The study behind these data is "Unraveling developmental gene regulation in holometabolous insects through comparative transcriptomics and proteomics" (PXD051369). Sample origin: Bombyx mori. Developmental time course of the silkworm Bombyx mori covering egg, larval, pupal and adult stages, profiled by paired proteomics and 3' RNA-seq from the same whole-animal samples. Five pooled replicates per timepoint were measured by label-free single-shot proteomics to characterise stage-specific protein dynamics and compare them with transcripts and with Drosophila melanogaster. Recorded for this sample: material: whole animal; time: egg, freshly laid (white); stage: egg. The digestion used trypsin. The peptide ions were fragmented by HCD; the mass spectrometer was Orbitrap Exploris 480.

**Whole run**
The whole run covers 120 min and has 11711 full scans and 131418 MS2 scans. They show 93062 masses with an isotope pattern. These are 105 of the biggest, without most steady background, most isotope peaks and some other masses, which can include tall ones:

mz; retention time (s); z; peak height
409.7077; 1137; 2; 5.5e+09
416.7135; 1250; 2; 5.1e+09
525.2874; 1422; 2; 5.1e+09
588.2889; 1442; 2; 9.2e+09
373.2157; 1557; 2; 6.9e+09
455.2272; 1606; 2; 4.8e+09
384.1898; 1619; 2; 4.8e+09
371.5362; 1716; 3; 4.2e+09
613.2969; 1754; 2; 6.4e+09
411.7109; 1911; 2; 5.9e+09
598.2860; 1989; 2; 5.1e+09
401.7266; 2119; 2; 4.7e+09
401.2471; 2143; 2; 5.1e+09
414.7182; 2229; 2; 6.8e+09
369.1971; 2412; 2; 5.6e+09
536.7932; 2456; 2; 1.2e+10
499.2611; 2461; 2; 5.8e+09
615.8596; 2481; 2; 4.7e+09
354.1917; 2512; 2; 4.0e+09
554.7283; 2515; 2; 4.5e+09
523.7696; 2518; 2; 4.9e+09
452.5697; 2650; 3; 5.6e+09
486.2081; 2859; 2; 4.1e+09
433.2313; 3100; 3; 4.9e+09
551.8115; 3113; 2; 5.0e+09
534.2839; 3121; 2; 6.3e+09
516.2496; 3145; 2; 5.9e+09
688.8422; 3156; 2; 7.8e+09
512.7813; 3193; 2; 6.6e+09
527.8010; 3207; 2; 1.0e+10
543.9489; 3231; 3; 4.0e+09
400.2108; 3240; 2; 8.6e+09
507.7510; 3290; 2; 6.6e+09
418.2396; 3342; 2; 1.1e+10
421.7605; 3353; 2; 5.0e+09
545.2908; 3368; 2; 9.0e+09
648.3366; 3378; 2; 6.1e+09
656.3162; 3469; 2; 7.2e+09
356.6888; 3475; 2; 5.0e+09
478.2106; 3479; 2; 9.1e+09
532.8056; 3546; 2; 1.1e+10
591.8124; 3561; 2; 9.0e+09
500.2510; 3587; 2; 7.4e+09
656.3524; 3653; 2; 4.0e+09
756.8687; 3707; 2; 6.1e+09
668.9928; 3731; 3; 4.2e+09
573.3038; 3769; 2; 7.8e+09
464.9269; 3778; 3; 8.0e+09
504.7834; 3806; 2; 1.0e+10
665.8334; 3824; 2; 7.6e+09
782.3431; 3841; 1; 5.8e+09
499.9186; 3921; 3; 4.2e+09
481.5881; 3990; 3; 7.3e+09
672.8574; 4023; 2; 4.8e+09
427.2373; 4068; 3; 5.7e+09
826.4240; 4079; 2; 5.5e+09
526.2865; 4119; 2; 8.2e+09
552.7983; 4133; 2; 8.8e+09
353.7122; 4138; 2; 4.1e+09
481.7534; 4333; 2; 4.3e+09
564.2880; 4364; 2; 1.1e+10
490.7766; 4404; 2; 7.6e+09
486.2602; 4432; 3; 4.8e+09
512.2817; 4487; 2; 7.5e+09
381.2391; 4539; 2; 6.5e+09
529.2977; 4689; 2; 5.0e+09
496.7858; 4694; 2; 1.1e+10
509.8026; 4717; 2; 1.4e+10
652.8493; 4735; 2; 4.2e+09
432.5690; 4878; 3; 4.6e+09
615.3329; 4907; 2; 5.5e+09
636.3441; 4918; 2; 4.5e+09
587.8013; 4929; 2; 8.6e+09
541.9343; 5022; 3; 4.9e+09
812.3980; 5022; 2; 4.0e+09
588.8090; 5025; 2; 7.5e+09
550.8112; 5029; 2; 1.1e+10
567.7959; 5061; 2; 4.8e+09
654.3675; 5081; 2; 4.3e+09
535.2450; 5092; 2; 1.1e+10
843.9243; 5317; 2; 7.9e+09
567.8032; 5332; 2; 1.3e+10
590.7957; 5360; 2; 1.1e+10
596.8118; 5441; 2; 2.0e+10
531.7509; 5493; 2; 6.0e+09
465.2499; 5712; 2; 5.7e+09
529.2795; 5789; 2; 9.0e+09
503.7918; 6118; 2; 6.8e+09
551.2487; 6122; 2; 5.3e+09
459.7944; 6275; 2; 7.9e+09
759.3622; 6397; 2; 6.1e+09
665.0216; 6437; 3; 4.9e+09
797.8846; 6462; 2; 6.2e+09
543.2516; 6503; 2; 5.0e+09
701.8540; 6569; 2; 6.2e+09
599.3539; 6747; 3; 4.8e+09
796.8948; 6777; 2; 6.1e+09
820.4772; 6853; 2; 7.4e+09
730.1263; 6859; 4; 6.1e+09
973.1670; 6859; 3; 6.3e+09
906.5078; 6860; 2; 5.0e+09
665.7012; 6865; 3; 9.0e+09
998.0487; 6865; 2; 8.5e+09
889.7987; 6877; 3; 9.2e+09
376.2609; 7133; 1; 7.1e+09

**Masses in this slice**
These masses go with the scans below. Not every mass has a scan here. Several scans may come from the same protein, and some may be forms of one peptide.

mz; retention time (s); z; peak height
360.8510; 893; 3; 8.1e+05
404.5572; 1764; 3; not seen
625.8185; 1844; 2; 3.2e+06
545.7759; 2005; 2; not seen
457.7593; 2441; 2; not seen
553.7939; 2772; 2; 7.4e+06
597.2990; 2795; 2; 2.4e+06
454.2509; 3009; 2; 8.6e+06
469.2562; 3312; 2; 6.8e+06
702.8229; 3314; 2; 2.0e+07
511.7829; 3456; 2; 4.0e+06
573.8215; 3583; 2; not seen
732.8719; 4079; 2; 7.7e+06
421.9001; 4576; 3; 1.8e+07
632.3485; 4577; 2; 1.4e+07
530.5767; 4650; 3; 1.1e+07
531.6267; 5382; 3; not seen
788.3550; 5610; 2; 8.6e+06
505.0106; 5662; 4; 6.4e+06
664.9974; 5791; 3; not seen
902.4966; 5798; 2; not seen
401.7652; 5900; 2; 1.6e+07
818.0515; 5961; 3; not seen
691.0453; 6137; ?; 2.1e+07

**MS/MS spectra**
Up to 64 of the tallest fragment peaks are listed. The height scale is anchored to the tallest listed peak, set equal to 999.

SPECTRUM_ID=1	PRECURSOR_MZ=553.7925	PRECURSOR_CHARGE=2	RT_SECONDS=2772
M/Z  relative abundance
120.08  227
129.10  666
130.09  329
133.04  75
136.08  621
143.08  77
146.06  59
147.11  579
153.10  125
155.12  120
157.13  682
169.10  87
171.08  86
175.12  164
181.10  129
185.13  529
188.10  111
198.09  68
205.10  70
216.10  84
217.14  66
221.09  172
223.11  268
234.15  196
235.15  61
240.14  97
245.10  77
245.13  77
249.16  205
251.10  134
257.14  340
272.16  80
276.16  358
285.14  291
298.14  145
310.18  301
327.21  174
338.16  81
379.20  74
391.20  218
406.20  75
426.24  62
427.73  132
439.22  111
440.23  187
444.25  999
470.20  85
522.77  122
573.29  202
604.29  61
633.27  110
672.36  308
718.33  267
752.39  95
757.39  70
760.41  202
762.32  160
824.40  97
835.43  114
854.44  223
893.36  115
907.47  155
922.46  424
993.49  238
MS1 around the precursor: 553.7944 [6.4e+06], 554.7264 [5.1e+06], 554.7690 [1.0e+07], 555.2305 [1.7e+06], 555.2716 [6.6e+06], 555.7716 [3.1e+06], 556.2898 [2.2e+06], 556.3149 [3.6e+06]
Call: IASYVEPAEK, 0.99
Protein: Heat shock protein 70-14 (Hsp70-14, H9JAM9)
Peaks accounted for: 129.10 -> y1-H2O, 130.09 -> y1-NH3, 136.08 -> Y immonium, 147.11 -> y1, 157.13 -> a2, 169.10 -> int. PA, 185.13 -> b2, 223.11 -> int. SY-CO, 251.10 -> int. SY, 272.16 -> b3, 276.16 -> y2, 298.14 -> int. EPA, 426.24 -> y4-H2O, 444.25 -> y4, 573.29 -> y5, 672.36 -> y6, 835.43 -> y7, 922.46 -> y8, 993.49 -> y9
Looks chimeric with: HFATFNPM[Oxidation]K, 2+, precursor 554.77. Ions: 285.14 -> b2, 391.20 -> y3, 604.29 -> b5, 718.33 -> b6, 824.40 -> y7

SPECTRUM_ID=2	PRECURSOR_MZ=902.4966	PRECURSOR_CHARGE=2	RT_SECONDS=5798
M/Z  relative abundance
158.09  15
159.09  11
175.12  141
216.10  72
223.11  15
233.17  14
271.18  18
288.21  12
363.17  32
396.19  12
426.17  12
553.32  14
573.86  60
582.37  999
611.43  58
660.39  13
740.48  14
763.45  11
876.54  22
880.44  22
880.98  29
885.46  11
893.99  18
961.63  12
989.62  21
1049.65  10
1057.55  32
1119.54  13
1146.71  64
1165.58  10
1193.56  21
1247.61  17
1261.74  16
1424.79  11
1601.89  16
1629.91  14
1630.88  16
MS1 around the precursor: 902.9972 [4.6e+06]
Call: TNFYDPGLREPLIIR, 0.99
Protein: N-sulfoglucosamine sulfohydrolase (A0A8R2AMQ8)
Peaks accounted for: 158.09 -> y1-NH3, 175.12 -> y1, 216.10 -> b2, 271.18 -> y2-NH3, 288.21 -> y2, 363.17 -> b3, 426.17 -> int. FYD, 553.32 -> int. PGLRE, 573.86 -> y10-NH3^2+, 582.37 -> y10^2+, 611.43 -> y5, 740.48 -> y6, 893.99 -> parent-NH3^2+, 1049.65 -> y9-NH3, 1146.71 -> y10-NH3, 1165.58 -> a10, 1193.56 -> b10, 1261.74 -> y11-NH3, 1424.79 -> y12-NH3

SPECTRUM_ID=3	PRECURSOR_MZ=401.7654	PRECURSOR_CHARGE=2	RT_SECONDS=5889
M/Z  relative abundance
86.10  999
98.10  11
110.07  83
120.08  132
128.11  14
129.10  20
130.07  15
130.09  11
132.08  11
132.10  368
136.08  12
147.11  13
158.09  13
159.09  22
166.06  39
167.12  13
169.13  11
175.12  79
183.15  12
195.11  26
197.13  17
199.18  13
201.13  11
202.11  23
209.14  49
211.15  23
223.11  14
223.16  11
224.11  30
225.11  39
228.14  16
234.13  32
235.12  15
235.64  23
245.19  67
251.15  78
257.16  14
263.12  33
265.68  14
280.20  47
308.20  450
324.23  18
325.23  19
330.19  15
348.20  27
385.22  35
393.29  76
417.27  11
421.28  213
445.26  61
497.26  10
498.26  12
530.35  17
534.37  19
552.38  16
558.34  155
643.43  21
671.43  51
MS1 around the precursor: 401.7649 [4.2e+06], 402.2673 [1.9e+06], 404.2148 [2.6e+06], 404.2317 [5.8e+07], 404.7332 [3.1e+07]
Call: IHPPLLL, 0.50
Protein: Plasminogen receptor (KT) (A0A8R1WK77), if the peptide is right
Peaks accounted for: 86.10 -> L/I immonium, 110.07 -> H immonium, 132.10 -> y1, 167.12 -> int. PP-CO, 183.15 -> int. PL-CO, 195.11 -> int. PP, 211.15 -> int. PL, 223.16 -> a2, 235.12 -> int. HP, 245.19 -> y2, 251.15 -> b2, 308.20 -> int. PPL, 324.23 -> int. PLL, 330.19 -> b3-H2O, 348.20 -> b3, 417.27 -> a4, 421.28 -> int. PPLL, 445.26 -> b4, 530.35 -> a5, 552.38 -> y5, 558.34 -> b5, 643.43 -> a6, 671.43 -> b6

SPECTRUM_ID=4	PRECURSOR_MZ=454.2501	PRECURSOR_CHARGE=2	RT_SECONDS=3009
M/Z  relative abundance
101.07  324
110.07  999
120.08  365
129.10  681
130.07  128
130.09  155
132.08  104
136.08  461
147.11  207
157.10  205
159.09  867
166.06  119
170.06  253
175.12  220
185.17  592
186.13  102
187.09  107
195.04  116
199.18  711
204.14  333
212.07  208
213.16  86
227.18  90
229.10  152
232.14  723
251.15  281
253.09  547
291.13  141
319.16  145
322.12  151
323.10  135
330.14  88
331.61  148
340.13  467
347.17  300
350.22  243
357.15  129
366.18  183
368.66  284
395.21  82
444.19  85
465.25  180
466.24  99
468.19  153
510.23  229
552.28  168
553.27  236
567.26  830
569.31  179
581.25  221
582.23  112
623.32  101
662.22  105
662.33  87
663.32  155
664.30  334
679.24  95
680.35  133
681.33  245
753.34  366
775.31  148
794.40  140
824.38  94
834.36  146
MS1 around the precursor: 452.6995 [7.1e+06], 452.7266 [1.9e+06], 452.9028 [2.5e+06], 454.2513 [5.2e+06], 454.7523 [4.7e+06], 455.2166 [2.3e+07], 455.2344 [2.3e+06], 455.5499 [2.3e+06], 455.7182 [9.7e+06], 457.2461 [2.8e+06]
Call: LIQSFDGK, 0.99
Protein: Heat shock protein 70-14 (Hsp70-14, H9JAM9)
Peaks accounted for: 101.07 -> Q immonium, 120.08 -> F immonium, 129.10 -> y1-H2O, 130.09 -> y1-NH3, 147.11 -> y1, 186.13 -> y2-H2O, 199.18 -> a2, 204.14 -> y2, 227.18 -> b2, 319.16 -> y3, 466.24 -> y4, 553.27 -> y5, 663.32 -> y6-H2O, 664.30 -> y6-NH3, 681.33 -> y6

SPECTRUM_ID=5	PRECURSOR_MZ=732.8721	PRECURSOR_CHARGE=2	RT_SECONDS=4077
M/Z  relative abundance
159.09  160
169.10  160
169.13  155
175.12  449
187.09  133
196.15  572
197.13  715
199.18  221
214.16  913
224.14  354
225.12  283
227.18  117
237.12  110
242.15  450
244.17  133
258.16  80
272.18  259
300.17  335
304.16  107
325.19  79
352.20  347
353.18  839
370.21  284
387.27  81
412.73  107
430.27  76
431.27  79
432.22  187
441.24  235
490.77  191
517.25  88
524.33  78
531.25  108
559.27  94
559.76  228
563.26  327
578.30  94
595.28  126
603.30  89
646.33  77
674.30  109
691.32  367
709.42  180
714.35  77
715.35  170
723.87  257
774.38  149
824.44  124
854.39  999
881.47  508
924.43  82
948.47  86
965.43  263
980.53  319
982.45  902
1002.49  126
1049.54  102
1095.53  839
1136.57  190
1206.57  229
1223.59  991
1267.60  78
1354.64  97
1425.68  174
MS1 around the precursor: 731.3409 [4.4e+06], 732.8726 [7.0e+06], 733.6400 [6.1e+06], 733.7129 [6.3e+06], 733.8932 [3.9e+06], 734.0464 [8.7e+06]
Call: QIQLQYQMQER, 0.99
Protein: Plasminogen receptor (KT) (A0A8R1WK77)
Peaks accounted for: 175.12 -> y1, 214.16 -> a2, 224.14 -> b2-H2O, 225.12 -> b2-NH3, 242.15 -> b2, 304.16 -> y2, 352.20 -> b3-H2O, 353.18 -> b3-NH3, 370.21 -> b3, 432.22 -> y3, 563.26 -> y4, 603.30 -> y9-H2O^2+, 674.30 -> y5-NH3, 691.32 -> y5, 723.87 -> parent-H2O^2+, 854.39 -> y6, 965.43 -> y7-NH3, 982.45 -> y7, 1095.53 -> y8, 1206.57 -> y9-NH3, 1223.59 -> y9

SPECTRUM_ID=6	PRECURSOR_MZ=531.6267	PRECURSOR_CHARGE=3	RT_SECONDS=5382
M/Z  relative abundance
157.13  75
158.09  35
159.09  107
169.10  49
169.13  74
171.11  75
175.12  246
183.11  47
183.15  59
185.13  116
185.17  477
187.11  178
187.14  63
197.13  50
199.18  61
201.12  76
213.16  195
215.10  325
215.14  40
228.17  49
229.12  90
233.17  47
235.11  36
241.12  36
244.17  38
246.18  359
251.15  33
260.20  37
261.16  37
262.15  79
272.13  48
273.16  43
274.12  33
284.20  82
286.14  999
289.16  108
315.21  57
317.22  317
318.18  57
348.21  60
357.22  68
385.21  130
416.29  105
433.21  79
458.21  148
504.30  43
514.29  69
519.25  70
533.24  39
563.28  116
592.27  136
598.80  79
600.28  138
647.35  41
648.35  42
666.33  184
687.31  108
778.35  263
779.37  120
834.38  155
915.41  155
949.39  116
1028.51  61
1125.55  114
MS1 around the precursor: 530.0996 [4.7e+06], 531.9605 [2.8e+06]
Call: LVLAAPLHWSNESR, 0.99
Protein: Heat shock protein 70-14 (Hsp70-14, H9JAM9)
Peaks accounted for: 158.09 -> y1-NH3, 159.09 -> W immonium, 175.12 -> y1, 185.17 -> a2, 213.16 -> b2, 262.15 -> y2, 284.20 -> int. VLA, 348.21 -> int. PLH, 458.21 -> y7^2+, 563.28 -> y9^2+, 592.27 -> y5, 598.80 -> y10^2+, 778.35 -> y6, 915.41 -> y7, 1028.51 -> y8, 1125.55 -> y9

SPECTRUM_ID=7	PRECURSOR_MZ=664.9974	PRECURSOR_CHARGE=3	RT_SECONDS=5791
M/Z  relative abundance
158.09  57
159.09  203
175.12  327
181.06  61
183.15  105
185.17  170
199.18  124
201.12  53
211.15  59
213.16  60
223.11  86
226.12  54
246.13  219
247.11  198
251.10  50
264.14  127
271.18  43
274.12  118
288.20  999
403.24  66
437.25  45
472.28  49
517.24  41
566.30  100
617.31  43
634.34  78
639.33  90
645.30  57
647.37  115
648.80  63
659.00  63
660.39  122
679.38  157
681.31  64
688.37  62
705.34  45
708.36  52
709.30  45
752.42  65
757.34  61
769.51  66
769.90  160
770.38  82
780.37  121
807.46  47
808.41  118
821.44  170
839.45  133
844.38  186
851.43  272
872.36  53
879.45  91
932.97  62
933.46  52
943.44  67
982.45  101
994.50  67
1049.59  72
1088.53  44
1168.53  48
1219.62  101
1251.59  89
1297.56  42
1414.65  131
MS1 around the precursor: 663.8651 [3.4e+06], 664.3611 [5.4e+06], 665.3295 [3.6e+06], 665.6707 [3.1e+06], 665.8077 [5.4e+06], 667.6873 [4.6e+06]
Call: QYYYRPQWELYDLR, 0.99
Protein: N-sulfoglucosamine sulfohydrolase (A0A8R2AMQ8)
Peaks accounted for: 158.09 -> y1-NH3, 159.09 -> W immonium, 175.12 -> y1, 226.12 -> int. PQ, 264.14 -> a2, 271.18 -> y2-NH3, 274.12 -> b2-H2O, 288.20 -> y2, 403.24 -> y3, 566.30 -> y4, 648.80 -> b9-H2O^2+, 659.00 -> parent-H2O^3+, 679.38 -> y5, 688.37 -> y10^2+, 705.34 -> b10-H2O^2+, 757.34 -> b5-NH3, 769.90 -> y11^2+, 844.38 -> b12-H2O^2+, 851.43 -> y12^2+, 932.97 -> y13^2+, 982.45 -> b7-NH3, 994.50 -> y7, 1168.53 -> b8-NH3, 1219.62 -> y9, 1297.56 -> b9-NH3

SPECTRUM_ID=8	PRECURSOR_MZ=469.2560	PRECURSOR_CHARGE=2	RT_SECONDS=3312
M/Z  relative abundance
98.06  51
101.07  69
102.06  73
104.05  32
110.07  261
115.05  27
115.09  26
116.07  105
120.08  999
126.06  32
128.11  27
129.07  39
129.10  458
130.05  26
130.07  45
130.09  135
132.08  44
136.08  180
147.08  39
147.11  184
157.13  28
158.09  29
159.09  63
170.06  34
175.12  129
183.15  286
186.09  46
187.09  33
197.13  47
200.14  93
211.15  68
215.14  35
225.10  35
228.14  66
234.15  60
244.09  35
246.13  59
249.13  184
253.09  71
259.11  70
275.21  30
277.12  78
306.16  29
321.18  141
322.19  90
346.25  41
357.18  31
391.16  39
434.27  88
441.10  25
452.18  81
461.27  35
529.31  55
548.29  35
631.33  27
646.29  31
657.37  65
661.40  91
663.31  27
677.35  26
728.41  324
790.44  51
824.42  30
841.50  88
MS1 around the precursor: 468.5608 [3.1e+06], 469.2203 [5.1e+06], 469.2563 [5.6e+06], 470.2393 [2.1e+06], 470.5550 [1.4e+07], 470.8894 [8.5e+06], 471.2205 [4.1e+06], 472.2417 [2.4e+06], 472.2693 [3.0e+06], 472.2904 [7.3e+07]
Call: FENIISSK, 0.99
Protein: Heat shock protein 70-14 (Hsp70-14, H9JAM9)
Peaks accounted for: 102.06 -> E immonium, 120.08 -> F immonium, 129.10 -> y1-H2O, 130.09 -> y1-NH3, 147.11 -> y1, 234.15 -> y2, 249.13 -> a2, 259.11 -> b2-H2O, 277.12 -> b2, 321.18 -> y3, 357.18 -> int. ENI, 391.16 -> b3, 434.27 -> y4, 790.44 -> y7

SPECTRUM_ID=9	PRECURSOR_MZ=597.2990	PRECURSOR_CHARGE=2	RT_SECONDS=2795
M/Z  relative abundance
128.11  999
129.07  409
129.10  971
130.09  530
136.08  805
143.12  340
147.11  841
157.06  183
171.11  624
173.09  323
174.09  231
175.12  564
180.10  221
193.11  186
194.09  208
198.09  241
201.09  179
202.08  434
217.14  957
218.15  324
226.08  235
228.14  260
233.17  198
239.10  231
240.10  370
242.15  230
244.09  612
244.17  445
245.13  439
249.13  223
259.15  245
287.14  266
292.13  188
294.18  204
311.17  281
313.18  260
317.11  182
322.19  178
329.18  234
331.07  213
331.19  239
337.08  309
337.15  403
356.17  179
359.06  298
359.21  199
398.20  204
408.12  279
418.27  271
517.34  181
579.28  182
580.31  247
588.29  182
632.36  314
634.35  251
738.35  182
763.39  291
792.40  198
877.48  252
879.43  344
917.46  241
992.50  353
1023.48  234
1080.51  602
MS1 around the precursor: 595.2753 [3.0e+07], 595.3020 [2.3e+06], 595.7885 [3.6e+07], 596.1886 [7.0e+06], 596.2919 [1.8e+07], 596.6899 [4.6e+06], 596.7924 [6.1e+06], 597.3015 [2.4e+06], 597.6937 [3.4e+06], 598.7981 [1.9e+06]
Call: LGGSSC[Carbamidomethyl]DVSIAK, 0.99
Protein: Heat shock protein 70-14 (Hsp70-14, H9JAM9)
Peaks accounted for: 129.10 -> y1-H2O, 130.09 -> y1-NH3, 143.12 -> a2, 147.11 -> y1, 171.11 -> b2, 202.08 -> int. GGS, 218.15 -> y2, 228.14 -> b3, 418.27 -> y4, 517.34 -> y5, 632.36 -> y6, 792.40 -> y7, 879.43 -> y8, 1023.48 -> y10, 1080.51 -> y11

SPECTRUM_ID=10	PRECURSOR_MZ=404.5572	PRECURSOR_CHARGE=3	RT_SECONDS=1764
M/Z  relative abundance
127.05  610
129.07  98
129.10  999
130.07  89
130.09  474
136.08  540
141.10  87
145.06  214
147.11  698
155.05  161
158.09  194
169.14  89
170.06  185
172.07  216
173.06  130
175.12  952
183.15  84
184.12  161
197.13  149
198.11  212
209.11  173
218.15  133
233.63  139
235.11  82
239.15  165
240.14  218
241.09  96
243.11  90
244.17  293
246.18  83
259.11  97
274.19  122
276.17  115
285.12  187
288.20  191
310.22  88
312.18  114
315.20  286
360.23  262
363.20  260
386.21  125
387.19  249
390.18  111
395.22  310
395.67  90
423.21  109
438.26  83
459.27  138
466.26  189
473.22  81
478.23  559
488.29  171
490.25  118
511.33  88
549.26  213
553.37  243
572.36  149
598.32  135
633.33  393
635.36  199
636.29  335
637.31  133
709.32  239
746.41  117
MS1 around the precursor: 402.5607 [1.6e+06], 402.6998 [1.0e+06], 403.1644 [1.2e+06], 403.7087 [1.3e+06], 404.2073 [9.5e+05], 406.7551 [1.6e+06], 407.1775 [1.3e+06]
Call: RTHALSEEIR, 0.98
Protein: Outer kinetochore Ndc80 (NDC80, A0A1W7HDB9)
Peaks accounted for: 158.09 -> y1-NH3, 175.12 -> y1, 198.11 -> b3^2+, 233.63 -> b4^2+, 288.20 -> y2, 395.22 -> b3, 438.26 -> a4, 466.26 -> b4, 633.33 -> y5, 746.41 -> y6

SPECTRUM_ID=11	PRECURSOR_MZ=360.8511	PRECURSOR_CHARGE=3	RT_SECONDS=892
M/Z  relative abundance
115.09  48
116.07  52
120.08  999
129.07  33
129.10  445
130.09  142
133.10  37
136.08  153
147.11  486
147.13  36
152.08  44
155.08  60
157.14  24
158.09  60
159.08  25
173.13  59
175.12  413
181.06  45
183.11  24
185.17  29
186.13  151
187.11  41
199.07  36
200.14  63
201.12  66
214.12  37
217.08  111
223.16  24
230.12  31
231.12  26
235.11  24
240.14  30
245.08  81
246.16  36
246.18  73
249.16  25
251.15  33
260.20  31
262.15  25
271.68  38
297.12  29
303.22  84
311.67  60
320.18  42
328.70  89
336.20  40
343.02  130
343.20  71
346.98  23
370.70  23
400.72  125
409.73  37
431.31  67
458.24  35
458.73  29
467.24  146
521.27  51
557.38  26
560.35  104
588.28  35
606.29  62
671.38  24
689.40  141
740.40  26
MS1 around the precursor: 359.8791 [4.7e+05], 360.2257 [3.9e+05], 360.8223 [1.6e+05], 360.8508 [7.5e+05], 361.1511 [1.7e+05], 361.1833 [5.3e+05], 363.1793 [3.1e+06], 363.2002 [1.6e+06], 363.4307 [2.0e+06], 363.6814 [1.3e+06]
Call: FDEEEKKR, 0.99
Protein: Plasminogen receptor (KT) (A0A8R1WK77)
Peaks accounted for: 120.08 -> F immonium, 158.09 -> y1-NH3, 175.12 -> y1, 235.11 -> a2, 245.08 -> int. DE, 271.68 -> y4-H2O^2+, 303.22 -> y2, 336.20 -> y5-H2O^2+, 400.72 -> y6-H2O^2+, 409.73 -> y6^2+, 431.31 -> y3, 458.24 -> y7-H2O^2+, 458.73 -> y7-NH3^2+, 467.24 -> y7^2+, 560.35 -> y4, 671.38 -> y5-H2O, 689.40 -> y5

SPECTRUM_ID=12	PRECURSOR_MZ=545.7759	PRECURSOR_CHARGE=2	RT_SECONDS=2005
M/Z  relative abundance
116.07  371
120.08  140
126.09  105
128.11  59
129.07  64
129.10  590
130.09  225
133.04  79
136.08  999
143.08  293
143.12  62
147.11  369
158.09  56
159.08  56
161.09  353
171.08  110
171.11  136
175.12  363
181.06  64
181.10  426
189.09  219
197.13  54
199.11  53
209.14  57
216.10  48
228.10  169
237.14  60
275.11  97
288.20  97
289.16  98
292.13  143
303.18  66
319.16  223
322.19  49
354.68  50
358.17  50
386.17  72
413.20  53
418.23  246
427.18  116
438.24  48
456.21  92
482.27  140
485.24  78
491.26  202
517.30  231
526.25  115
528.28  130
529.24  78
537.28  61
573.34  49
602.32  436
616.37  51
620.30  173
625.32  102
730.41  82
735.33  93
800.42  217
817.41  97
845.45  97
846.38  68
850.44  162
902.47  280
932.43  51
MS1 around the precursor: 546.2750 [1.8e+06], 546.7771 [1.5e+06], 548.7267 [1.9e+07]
Call: STGDNVVVGDK, 0.99
Protein: Inositol 1,4,5-trisphosphate receptor (A0A8R2M816)
Peaks accounted for: 129.10 -> y1-H2O, 130.09 -> y1-NH3, 147.11 -> y1, 161.09 -> a2, 171.08 -> b2-H2O, 189.09 -> b2, 228.10 -> b3-H2O, 319.16 -> y3, 386.17 -> int. GDNV, 418.23 -> y4, 517.30 -> y5, 616.37 -> y6, 730.41 -> y7, 845.45 -> y8, 902.47 -> y9

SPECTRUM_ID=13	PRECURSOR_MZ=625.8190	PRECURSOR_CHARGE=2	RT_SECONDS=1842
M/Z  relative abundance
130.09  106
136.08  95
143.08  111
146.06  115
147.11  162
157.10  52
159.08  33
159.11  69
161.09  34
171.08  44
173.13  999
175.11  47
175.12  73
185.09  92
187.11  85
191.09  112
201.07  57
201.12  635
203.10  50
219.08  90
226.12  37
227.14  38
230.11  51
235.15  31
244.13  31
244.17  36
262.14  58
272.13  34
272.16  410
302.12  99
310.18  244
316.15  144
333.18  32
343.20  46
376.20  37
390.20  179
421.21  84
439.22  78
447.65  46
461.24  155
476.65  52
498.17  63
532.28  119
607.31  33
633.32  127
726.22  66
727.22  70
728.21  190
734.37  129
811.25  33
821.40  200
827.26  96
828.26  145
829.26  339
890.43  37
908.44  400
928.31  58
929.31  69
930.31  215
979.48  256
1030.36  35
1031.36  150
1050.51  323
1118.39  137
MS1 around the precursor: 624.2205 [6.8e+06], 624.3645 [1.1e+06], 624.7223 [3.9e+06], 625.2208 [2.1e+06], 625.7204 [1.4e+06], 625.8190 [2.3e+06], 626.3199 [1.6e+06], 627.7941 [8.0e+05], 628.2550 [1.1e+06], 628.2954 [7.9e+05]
Call: SLAASSTTAAGADK, 0.99
Protein: Inositol 1,4,5-trisphosphate receptor (A0A8R2M816)
Peaks accounted for: 130.09 -> y1-NH3, 143.08 -> int. AA, 147.11 -> y1, 159.08 -> int. AS, 173.13 -> a2, 175.11 -> int. TT-CO, 185.09 -> int. TT-H2O, 201.12 -> b2, 203.10 -> int. TT, 230.11 -> int. AAS, 244.13 -> y2-H2O, 244.17 -> a3, 262.14 -> y2, 272.16 -> b3, 316.15 -> y3-NH3, 333.18 -> y3, 343.20 -> b4, 390.20 -> y4, 461.24 -> y5, 532.28 -> y6, 633.32 -> y7, 734.37 -> y8, 821.40 -> y9, 890.43 -> y10-H2O, 908.44 -> y10, 979.48 -> y11, 1050.51 -> y12

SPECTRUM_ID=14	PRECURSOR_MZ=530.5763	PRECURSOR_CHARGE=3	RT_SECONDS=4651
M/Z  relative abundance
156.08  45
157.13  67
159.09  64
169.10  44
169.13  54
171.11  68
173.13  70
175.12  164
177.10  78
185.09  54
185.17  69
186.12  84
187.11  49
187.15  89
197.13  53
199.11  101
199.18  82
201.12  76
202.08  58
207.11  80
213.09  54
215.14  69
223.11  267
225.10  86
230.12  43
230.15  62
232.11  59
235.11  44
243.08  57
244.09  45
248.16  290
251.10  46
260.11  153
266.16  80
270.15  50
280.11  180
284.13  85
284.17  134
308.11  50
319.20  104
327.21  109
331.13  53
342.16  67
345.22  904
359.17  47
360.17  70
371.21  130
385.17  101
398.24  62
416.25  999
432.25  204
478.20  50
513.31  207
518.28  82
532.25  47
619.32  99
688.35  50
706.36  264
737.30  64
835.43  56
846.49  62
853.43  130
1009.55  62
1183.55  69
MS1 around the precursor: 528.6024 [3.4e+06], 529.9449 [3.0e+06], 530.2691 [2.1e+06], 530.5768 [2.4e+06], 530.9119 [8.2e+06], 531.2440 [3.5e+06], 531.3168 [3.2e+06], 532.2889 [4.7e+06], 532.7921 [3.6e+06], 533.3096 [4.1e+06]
Call: VC[Carbamidomethyl]FSNEFSTFSHK, 0.99
Protein: GOLD domain-containing protein (A0A8R2AQS9)
Peaks accounted for: 177.10 -> y3-H2O^2+, 232.11 -> a2, 260.11 -> b2, 266.16 -> y2-H2O, 284.17 -> y2, 371.21 -> y3, 518.28 -> y4, 619.32 -> y5, 688.35 -> y6-H2O, 706.36 -> y6, 737.30 -> b6, 853.43 -> y7, 1183.55 -> y10

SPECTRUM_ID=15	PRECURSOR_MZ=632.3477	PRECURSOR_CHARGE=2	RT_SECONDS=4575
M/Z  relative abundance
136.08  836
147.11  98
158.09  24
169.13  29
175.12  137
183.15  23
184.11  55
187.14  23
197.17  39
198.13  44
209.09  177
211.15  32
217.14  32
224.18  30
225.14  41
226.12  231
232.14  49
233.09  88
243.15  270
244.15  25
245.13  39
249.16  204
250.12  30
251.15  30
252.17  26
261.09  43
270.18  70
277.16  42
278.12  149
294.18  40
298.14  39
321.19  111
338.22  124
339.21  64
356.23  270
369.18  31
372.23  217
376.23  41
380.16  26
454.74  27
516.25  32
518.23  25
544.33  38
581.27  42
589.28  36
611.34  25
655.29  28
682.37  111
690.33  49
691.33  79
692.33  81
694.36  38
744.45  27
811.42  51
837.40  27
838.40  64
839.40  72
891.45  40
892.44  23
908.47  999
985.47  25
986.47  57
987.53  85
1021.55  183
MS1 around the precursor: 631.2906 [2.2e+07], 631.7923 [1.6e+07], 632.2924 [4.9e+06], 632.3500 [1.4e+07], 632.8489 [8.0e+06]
Call: NKLPEAAFFAR, 0.90
Protein: Coatomer subunit beta' (100379187, A0A8R2C5D3)
Peaks accounted for: 158.09 -> y1-NH3, 175.12 -> y1, 183.15 -> int. LP-CO, 211.15 -> int. LP, 225.14 -> b2-H2O, 226.12 -> b2-NH3, 243.15 -> b2, 244.15 -> b2 M+1, 298.14 -> int. PEA, 338.22 -> b3-H2O, 339.21 -> b3-NH3, 356.23 -> b3, 369.18 -> int. PEAA, 454.74 -> y8^2+, 516.25 -> int. PEAAF, 611.34 -> y5, 682.37 -> y6, 811.42 -> y7, 891.45 -> y8-NH3, 908.47 -> y8, 1021.55 -> y9

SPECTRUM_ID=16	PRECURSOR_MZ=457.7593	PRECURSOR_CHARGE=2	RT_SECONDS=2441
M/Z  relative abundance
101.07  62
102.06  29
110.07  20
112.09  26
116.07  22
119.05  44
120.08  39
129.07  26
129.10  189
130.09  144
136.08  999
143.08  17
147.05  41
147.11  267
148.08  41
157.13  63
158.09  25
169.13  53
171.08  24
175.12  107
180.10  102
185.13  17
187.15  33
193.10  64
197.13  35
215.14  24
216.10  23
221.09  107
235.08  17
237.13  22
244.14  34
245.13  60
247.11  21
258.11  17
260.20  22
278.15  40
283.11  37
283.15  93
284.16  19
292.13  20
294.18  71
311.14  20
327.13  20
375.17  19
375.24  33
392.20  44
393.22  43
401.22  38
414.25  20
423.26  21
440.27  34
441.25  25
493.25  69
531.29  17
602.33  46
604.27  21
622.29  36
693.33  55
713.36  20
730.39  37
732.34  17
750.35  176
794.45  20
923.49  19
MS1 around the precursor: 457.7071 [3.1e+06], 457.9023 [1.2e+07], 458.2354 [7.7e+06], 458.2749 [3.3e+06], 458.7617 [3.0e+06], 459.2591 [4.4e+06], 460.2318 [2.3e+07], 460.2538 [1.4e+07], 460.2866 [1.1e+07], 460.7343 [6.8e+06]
Call: ALQAQLDR, 0.70
Protein: Inositol 1,4,5-trisphosphate receptor (A0A8R2M816), if the peptide is right
Peaks accounted for: 101.07 -> Q immonium, 112.09 -> R-NH3 immonium, 157.13 -> a2, 158.09 -> y1-NH3, 175.12 -> y1, 185.13 -> b2, 531.29 -> y4, 602.33 -> y5, 713.36 -> y6-NH3, 730.39 -> y6

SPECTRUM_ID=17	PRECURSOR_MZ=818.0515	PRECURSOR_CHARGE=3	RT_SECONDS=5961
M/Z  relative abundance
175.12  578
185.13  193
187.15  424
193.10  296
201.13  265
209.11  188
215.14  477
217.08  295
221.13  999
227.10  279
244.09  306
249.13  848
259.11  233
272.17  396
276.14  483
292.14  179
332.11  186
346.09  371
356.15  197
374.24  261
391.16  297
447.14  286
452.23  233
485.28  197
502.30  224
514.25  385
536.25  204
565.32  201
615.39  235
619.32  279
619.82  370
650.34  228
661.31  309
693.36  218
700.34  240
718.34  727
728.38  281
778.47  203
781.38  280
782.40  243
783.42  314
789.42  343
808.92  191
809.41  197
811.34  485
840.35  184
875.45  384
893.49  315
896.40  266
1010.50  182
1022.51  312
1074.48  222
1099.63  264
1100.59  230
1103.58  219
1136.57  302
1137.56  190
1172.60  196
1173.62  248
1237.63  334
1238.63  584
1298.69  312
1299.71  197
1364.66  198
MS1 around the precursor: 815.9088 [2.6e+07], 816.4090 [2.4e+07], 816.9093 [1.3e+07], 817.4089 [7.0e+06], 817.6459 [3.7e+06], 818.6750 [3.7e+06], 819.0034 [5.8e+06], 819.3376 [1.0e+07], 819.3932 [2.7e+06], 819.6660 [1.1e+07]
Call: FQDPGHQ[Deamidated]FEDLNEDYLQNLK isolated at M+1, 0.50; else FQDPGHQFEDLNEDYLQNLK isolated at M+2, 0.35
A deamidated peptide is hard to tell from a heavier isotope of the unmodified one.
Protein: Outer kinetochore Ndc80 (NDC80, A0A1W7HDB9)
Peaks accounted for (top candidate): 259.11 -> b2-NH3, 276.14 -> b2, 374.24 -> y3, 391.16 -> b3, 485.28 -> y4-NH3, 502.30 -> y4, 615.39 -> y5, 778.47 -> y6, 811.34 -> b7, 875.45 -> y7-H2O, 893.49 -> y7, 1022.51 -> y8, 1136.57 -> y9, 1364.66 -> y11

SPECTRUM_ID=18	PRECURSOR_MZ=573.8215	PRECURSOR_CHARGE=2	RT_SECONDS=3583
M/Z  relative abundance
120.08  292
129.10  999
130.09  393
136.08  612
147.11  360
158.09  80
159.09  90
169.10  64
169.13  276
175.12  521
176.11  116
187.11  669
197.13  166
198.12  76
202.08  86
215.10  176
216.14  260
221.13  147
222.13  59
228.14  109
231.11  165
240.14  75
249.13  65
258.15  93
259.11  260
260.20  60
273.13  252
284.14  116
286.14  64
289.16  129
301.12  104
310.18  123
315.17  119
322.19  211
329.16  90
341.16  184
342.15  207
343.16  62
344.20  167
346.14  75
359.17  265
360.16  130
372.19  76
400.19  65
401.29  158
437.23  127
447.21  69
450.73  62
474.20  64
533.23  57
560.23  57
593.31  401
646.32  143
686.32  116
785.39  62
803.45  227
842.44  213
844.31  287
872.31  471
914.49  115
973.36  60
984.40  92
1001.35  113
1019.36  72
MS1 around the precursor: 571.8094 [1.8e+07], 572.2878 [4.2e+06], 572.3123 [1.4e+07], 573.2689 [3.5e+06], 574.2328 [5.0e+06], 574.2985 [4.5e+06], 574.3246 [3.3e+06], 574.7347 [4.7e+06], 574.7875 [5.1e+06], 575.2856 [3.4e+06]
Call: SKQPLPWYK, 0.90
Protein: N-sulfoglucosamine sulfohydrolase (A0A8R2AMQ8)
Peaks accounted for: 129.10 -> y1-H2O, 130.09 -> y1-NH3, 136.08 -> Y immonium, 147.11 -> y1, 159.09 -> W immonium, 198.12 -> b2-H2O, 216.14 -> b2, 221.13 -> b4^2+, 310.18 -> y2, 344.20 -> b3, 447.21 -> int. PWY, 593.31 -> y4, 803.45 -> y6, 914.49 -> y7-NH3

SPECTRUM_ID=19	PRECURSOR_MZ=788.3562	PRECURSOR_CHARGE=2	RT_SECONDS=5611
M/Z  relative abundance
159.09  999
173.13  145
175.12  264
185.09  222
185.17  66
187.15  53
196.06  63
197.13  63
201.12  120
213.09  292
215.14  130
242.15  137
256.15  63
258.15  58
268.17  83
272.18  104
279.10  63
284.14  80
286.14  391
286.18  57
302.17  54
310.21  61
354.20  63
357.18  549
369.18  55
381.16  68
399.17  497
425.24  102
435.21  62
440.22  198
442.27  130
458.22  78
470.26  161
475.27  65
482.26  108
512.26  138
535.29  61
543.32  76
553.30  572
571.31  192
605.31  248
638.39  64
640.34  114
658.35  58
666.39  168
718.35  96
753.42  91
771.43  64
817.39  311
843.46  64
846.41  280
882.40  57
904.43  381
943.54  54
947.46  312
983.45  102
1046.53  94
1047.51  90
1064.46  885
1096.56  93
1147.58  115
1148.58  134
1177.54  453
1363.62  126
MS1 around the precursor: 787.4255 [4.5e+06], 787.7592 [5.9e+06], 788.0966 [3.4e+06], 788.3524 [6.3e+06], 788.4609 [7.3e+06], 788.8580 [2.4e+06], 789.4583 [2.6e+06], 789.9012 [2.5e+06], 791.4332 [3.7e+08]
Call: DPWLC[Carbamidomethyl]SPDAVMER, 0.99
Protein: N-sulfoglucosamine sulfohydrolase (A0A8R2AMQ8)
Peaks accounted for: 159.09 -> W immonium, 175.12 -> y1, 185.09 -> a2, 213.09 -> b2, 256.15 -> int. PW-CO, 284.14 -> int. PW, 286.14 -> int. DAV, 381.16 -> b3-H2O, 399.17 -> b3, 435.21 -> y3, 512.26 -> b4, 605.31 -> y5, 817.39 -> y7, 904.43 -> y8, 1064.46 -> y9, 1177.54 -> y10, 1363.62 -> y11

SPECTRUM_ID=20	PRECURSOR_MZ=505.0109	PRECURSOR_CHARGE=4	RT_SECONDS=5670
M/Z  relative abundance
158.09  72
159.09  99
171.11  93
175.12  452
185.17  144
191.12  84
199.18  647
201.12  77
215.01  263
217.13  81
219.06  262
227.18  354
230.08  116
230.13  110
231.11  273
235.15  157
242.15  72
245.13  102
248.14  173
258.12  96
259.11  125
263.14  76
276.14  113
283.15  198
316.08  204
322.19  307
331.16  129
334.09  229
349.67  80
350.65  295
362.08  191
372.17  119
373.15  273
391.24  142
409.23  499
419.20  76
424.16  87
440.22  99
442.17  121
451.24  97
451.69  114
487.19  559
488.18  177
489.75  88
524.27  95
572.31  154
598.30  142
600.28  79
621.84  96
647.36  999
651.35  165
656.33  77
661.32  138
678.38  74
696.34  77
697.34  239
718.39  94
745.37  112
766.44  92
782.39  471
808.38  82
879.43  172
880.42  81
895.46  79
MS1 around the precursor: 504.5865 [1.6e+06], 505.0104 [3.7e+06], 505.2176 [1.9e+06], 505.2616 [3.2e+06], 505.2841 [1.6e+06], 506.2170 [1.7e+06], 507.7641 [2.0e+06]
Call: ENKPFFLYVAFHDPHR, 0.90
Protein: N-sulfoglucosamine sulfohydrolase (A0A8R2AMQ8)
Peaks accounted for: 158.09 -> y1-NH3, 175.12 -> y1, 331.16 -> y5^2+, 409.23 -> y3, 440.22 -> y7^2+, 451.24 -> b4-H2O, 489.75 -> y8^2+, 524.27 -> y4, 598.30 -> b5-H2O, 661.32 -> y5, 745.37 -> b6-H2O, 879.43 -> y7

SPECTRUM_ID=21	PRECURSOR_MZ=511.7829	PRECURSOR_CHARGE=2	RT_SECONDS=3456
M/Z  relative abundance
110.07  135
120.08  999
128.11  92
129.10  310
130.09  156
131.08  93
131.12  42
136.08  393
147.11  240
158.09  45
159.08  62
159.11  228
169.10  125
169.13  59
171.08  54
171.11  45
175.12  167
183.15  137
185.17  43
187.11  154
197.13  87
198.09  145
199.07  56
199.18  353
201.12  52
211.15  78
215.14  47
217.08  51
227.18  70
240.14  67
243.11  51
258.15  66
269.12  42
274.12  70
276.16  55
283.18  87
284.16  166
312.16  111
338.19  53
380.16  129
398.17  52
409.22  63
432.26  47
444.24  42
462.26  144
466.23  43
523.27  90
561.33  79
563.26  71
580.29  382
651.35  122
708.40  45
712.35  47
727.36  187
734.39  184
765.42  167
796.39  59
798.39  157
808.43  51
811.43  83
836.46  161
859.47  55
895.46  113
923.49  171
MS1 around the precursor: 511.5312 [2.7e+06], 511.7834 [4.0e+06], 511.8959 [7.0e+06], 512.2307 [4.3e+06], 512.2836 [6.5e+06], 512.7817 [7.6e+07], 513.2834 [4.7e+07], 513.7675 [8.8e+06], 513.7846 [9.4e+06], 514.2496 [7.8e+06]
Call: VSAGFVSVEK, 0.99
Protein: Heat shock protein 70-14 (Hsp70-14, H9JAM9)
Peaks accounted for: 120.08 -> F immonium, 129.10 -> y1-H2O, 130.09 -> y1-NH3, 147.11 -> y1, 159.11 -> a2, 169.10 -> b2-H2O, 187.11 -> b2, 240.14 -> b3-H2O, 258.15 -> b3, 462.26 -> y4, 561.33 -> y5, 708.40 -> y6, 765.42 -> y7, 836.46 -> y8, 923.49 -> y9

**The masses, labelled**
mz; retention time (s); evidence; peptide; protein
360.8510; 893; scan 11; FDEEEKKR; Plasminogen receptor (KT) (A0A8R1WK77)
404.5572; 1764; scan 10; RTHALSEEIR; NDC80
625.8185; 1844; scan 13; SLAASSTTAAGADK; Inositol 1,4,5-trisphosphate receptor (A0A8R2M816)
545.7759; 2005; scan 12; STGDNVVVGDK; Inositol 1,4,5-trisphosphate receptor (A0A8R2M816)
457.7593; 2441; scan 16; ALQAQLDR (uncertain); Inositol 1,4,5-trisphosphate receptor (A0A8R2M816), if the peptide is right
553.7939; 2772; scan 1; IASYVEPAEK; Hsp70-14
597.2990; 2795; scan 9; LGGSSC[Carbamidomethyl]DVSIAK; Hsp70-14
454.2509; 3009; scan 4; LIQSFDGK; Hsp70-14
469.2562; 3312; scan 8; FENIISSK; Hsp70-14
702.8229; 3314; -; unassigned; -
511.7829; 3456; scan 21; VSAGFVSVEK; Hsp70-14
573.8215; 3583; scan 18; SKQPLPWYK; N-sulfoglucosamine sulfohydrolase (A0A8R2AMQ8)
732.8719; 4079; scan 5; QIQLQYQMQER; Plasminogen receptor (KT) (A0A8R1WK77)
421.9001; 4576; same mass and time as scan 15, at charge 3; NKLPEAAFFAR; Coatomer subunit beta' (A0A8R2C5D3)
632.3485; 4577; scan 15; NKLPEAAFFAR; Coatomer subunit beta' (A0A8R2C5D3)
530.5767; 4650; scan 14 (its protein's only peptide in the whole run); VC[Carbamidomethyl]FSNEFSTFSHK; GOLD domain-containing protein (A0A8R2AQS9) (rests on one peptide)
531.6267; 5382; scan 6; LVLAAPLHWSNESR; Hsp70-14
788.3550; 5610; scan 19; DPWLC[Carbamidomethyl]SPDAVMER; N-sulfoglucosamine sulfohydrolase (A0A8R2AMQ8)
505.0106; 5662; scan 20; ENKPFFLYVAFHDPHR; N-sulfoglucosamine sulfohydrolase (A0A8R2AMQ8)
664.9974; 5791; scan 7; QYYYRPQWELYDLR; N-sulfoglucosamine sulfohydrolase (A0A8R2AMQ8)
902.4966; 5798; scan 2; TNFYDPGLREPLIIR; N-sulfoglucosamine sulfohydrolase (A0A8R2AMQ8)
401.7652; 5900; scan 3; IHPPLLL (uncertain); Plasminogen receptor (KT) (A0A8R1WK77), if the peptide is right
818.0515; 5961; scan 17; FQDPGHQ[Deamidated]FEDLNEDYLQNLK isolated at M+1 (uncertain); NDC80
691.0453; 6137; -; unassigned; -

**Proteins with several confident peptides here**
- Scans 1, 4, 6, 8, 9 and 21: 6 peptides of Heat shock protein 70-14 (Hsp70-14, H9JAM9). These scans cover residues 139-152, 196-217 and 298-323 of its 473 residues.
- Scans 2, 7, 18, 19 and 20: 5 peptides of N-sulfoglucosamine sulfohydrolase (A0A8R2AMQ8). These scans cover residues 172-187, 288-302, 422-430, 434-447 and 482-494 of its 514 residues.
- Scans 5 and 11: 2 peptides of Plasminogen receptor (KT) (A0A8R1WK77). These scans cover residues 31-41 and 138-145 of its 152 residues. Scan 3 may belong here too.
- Scans 10 and 17: 2 peptides of Outer kinetochore Ndc80 (NDC80, A0A1W7HDB9). These scans cover residues 277-296 and 518-527 of its 642 residues.
- Scans 12 and 13: 2 peptides of Inositol 1,4,5-trisphosphate receptor (A0A8R2M816). These scans cover residues 182-192 and 1875-1888 of its 2750 residues. Scan 16 may belong here too.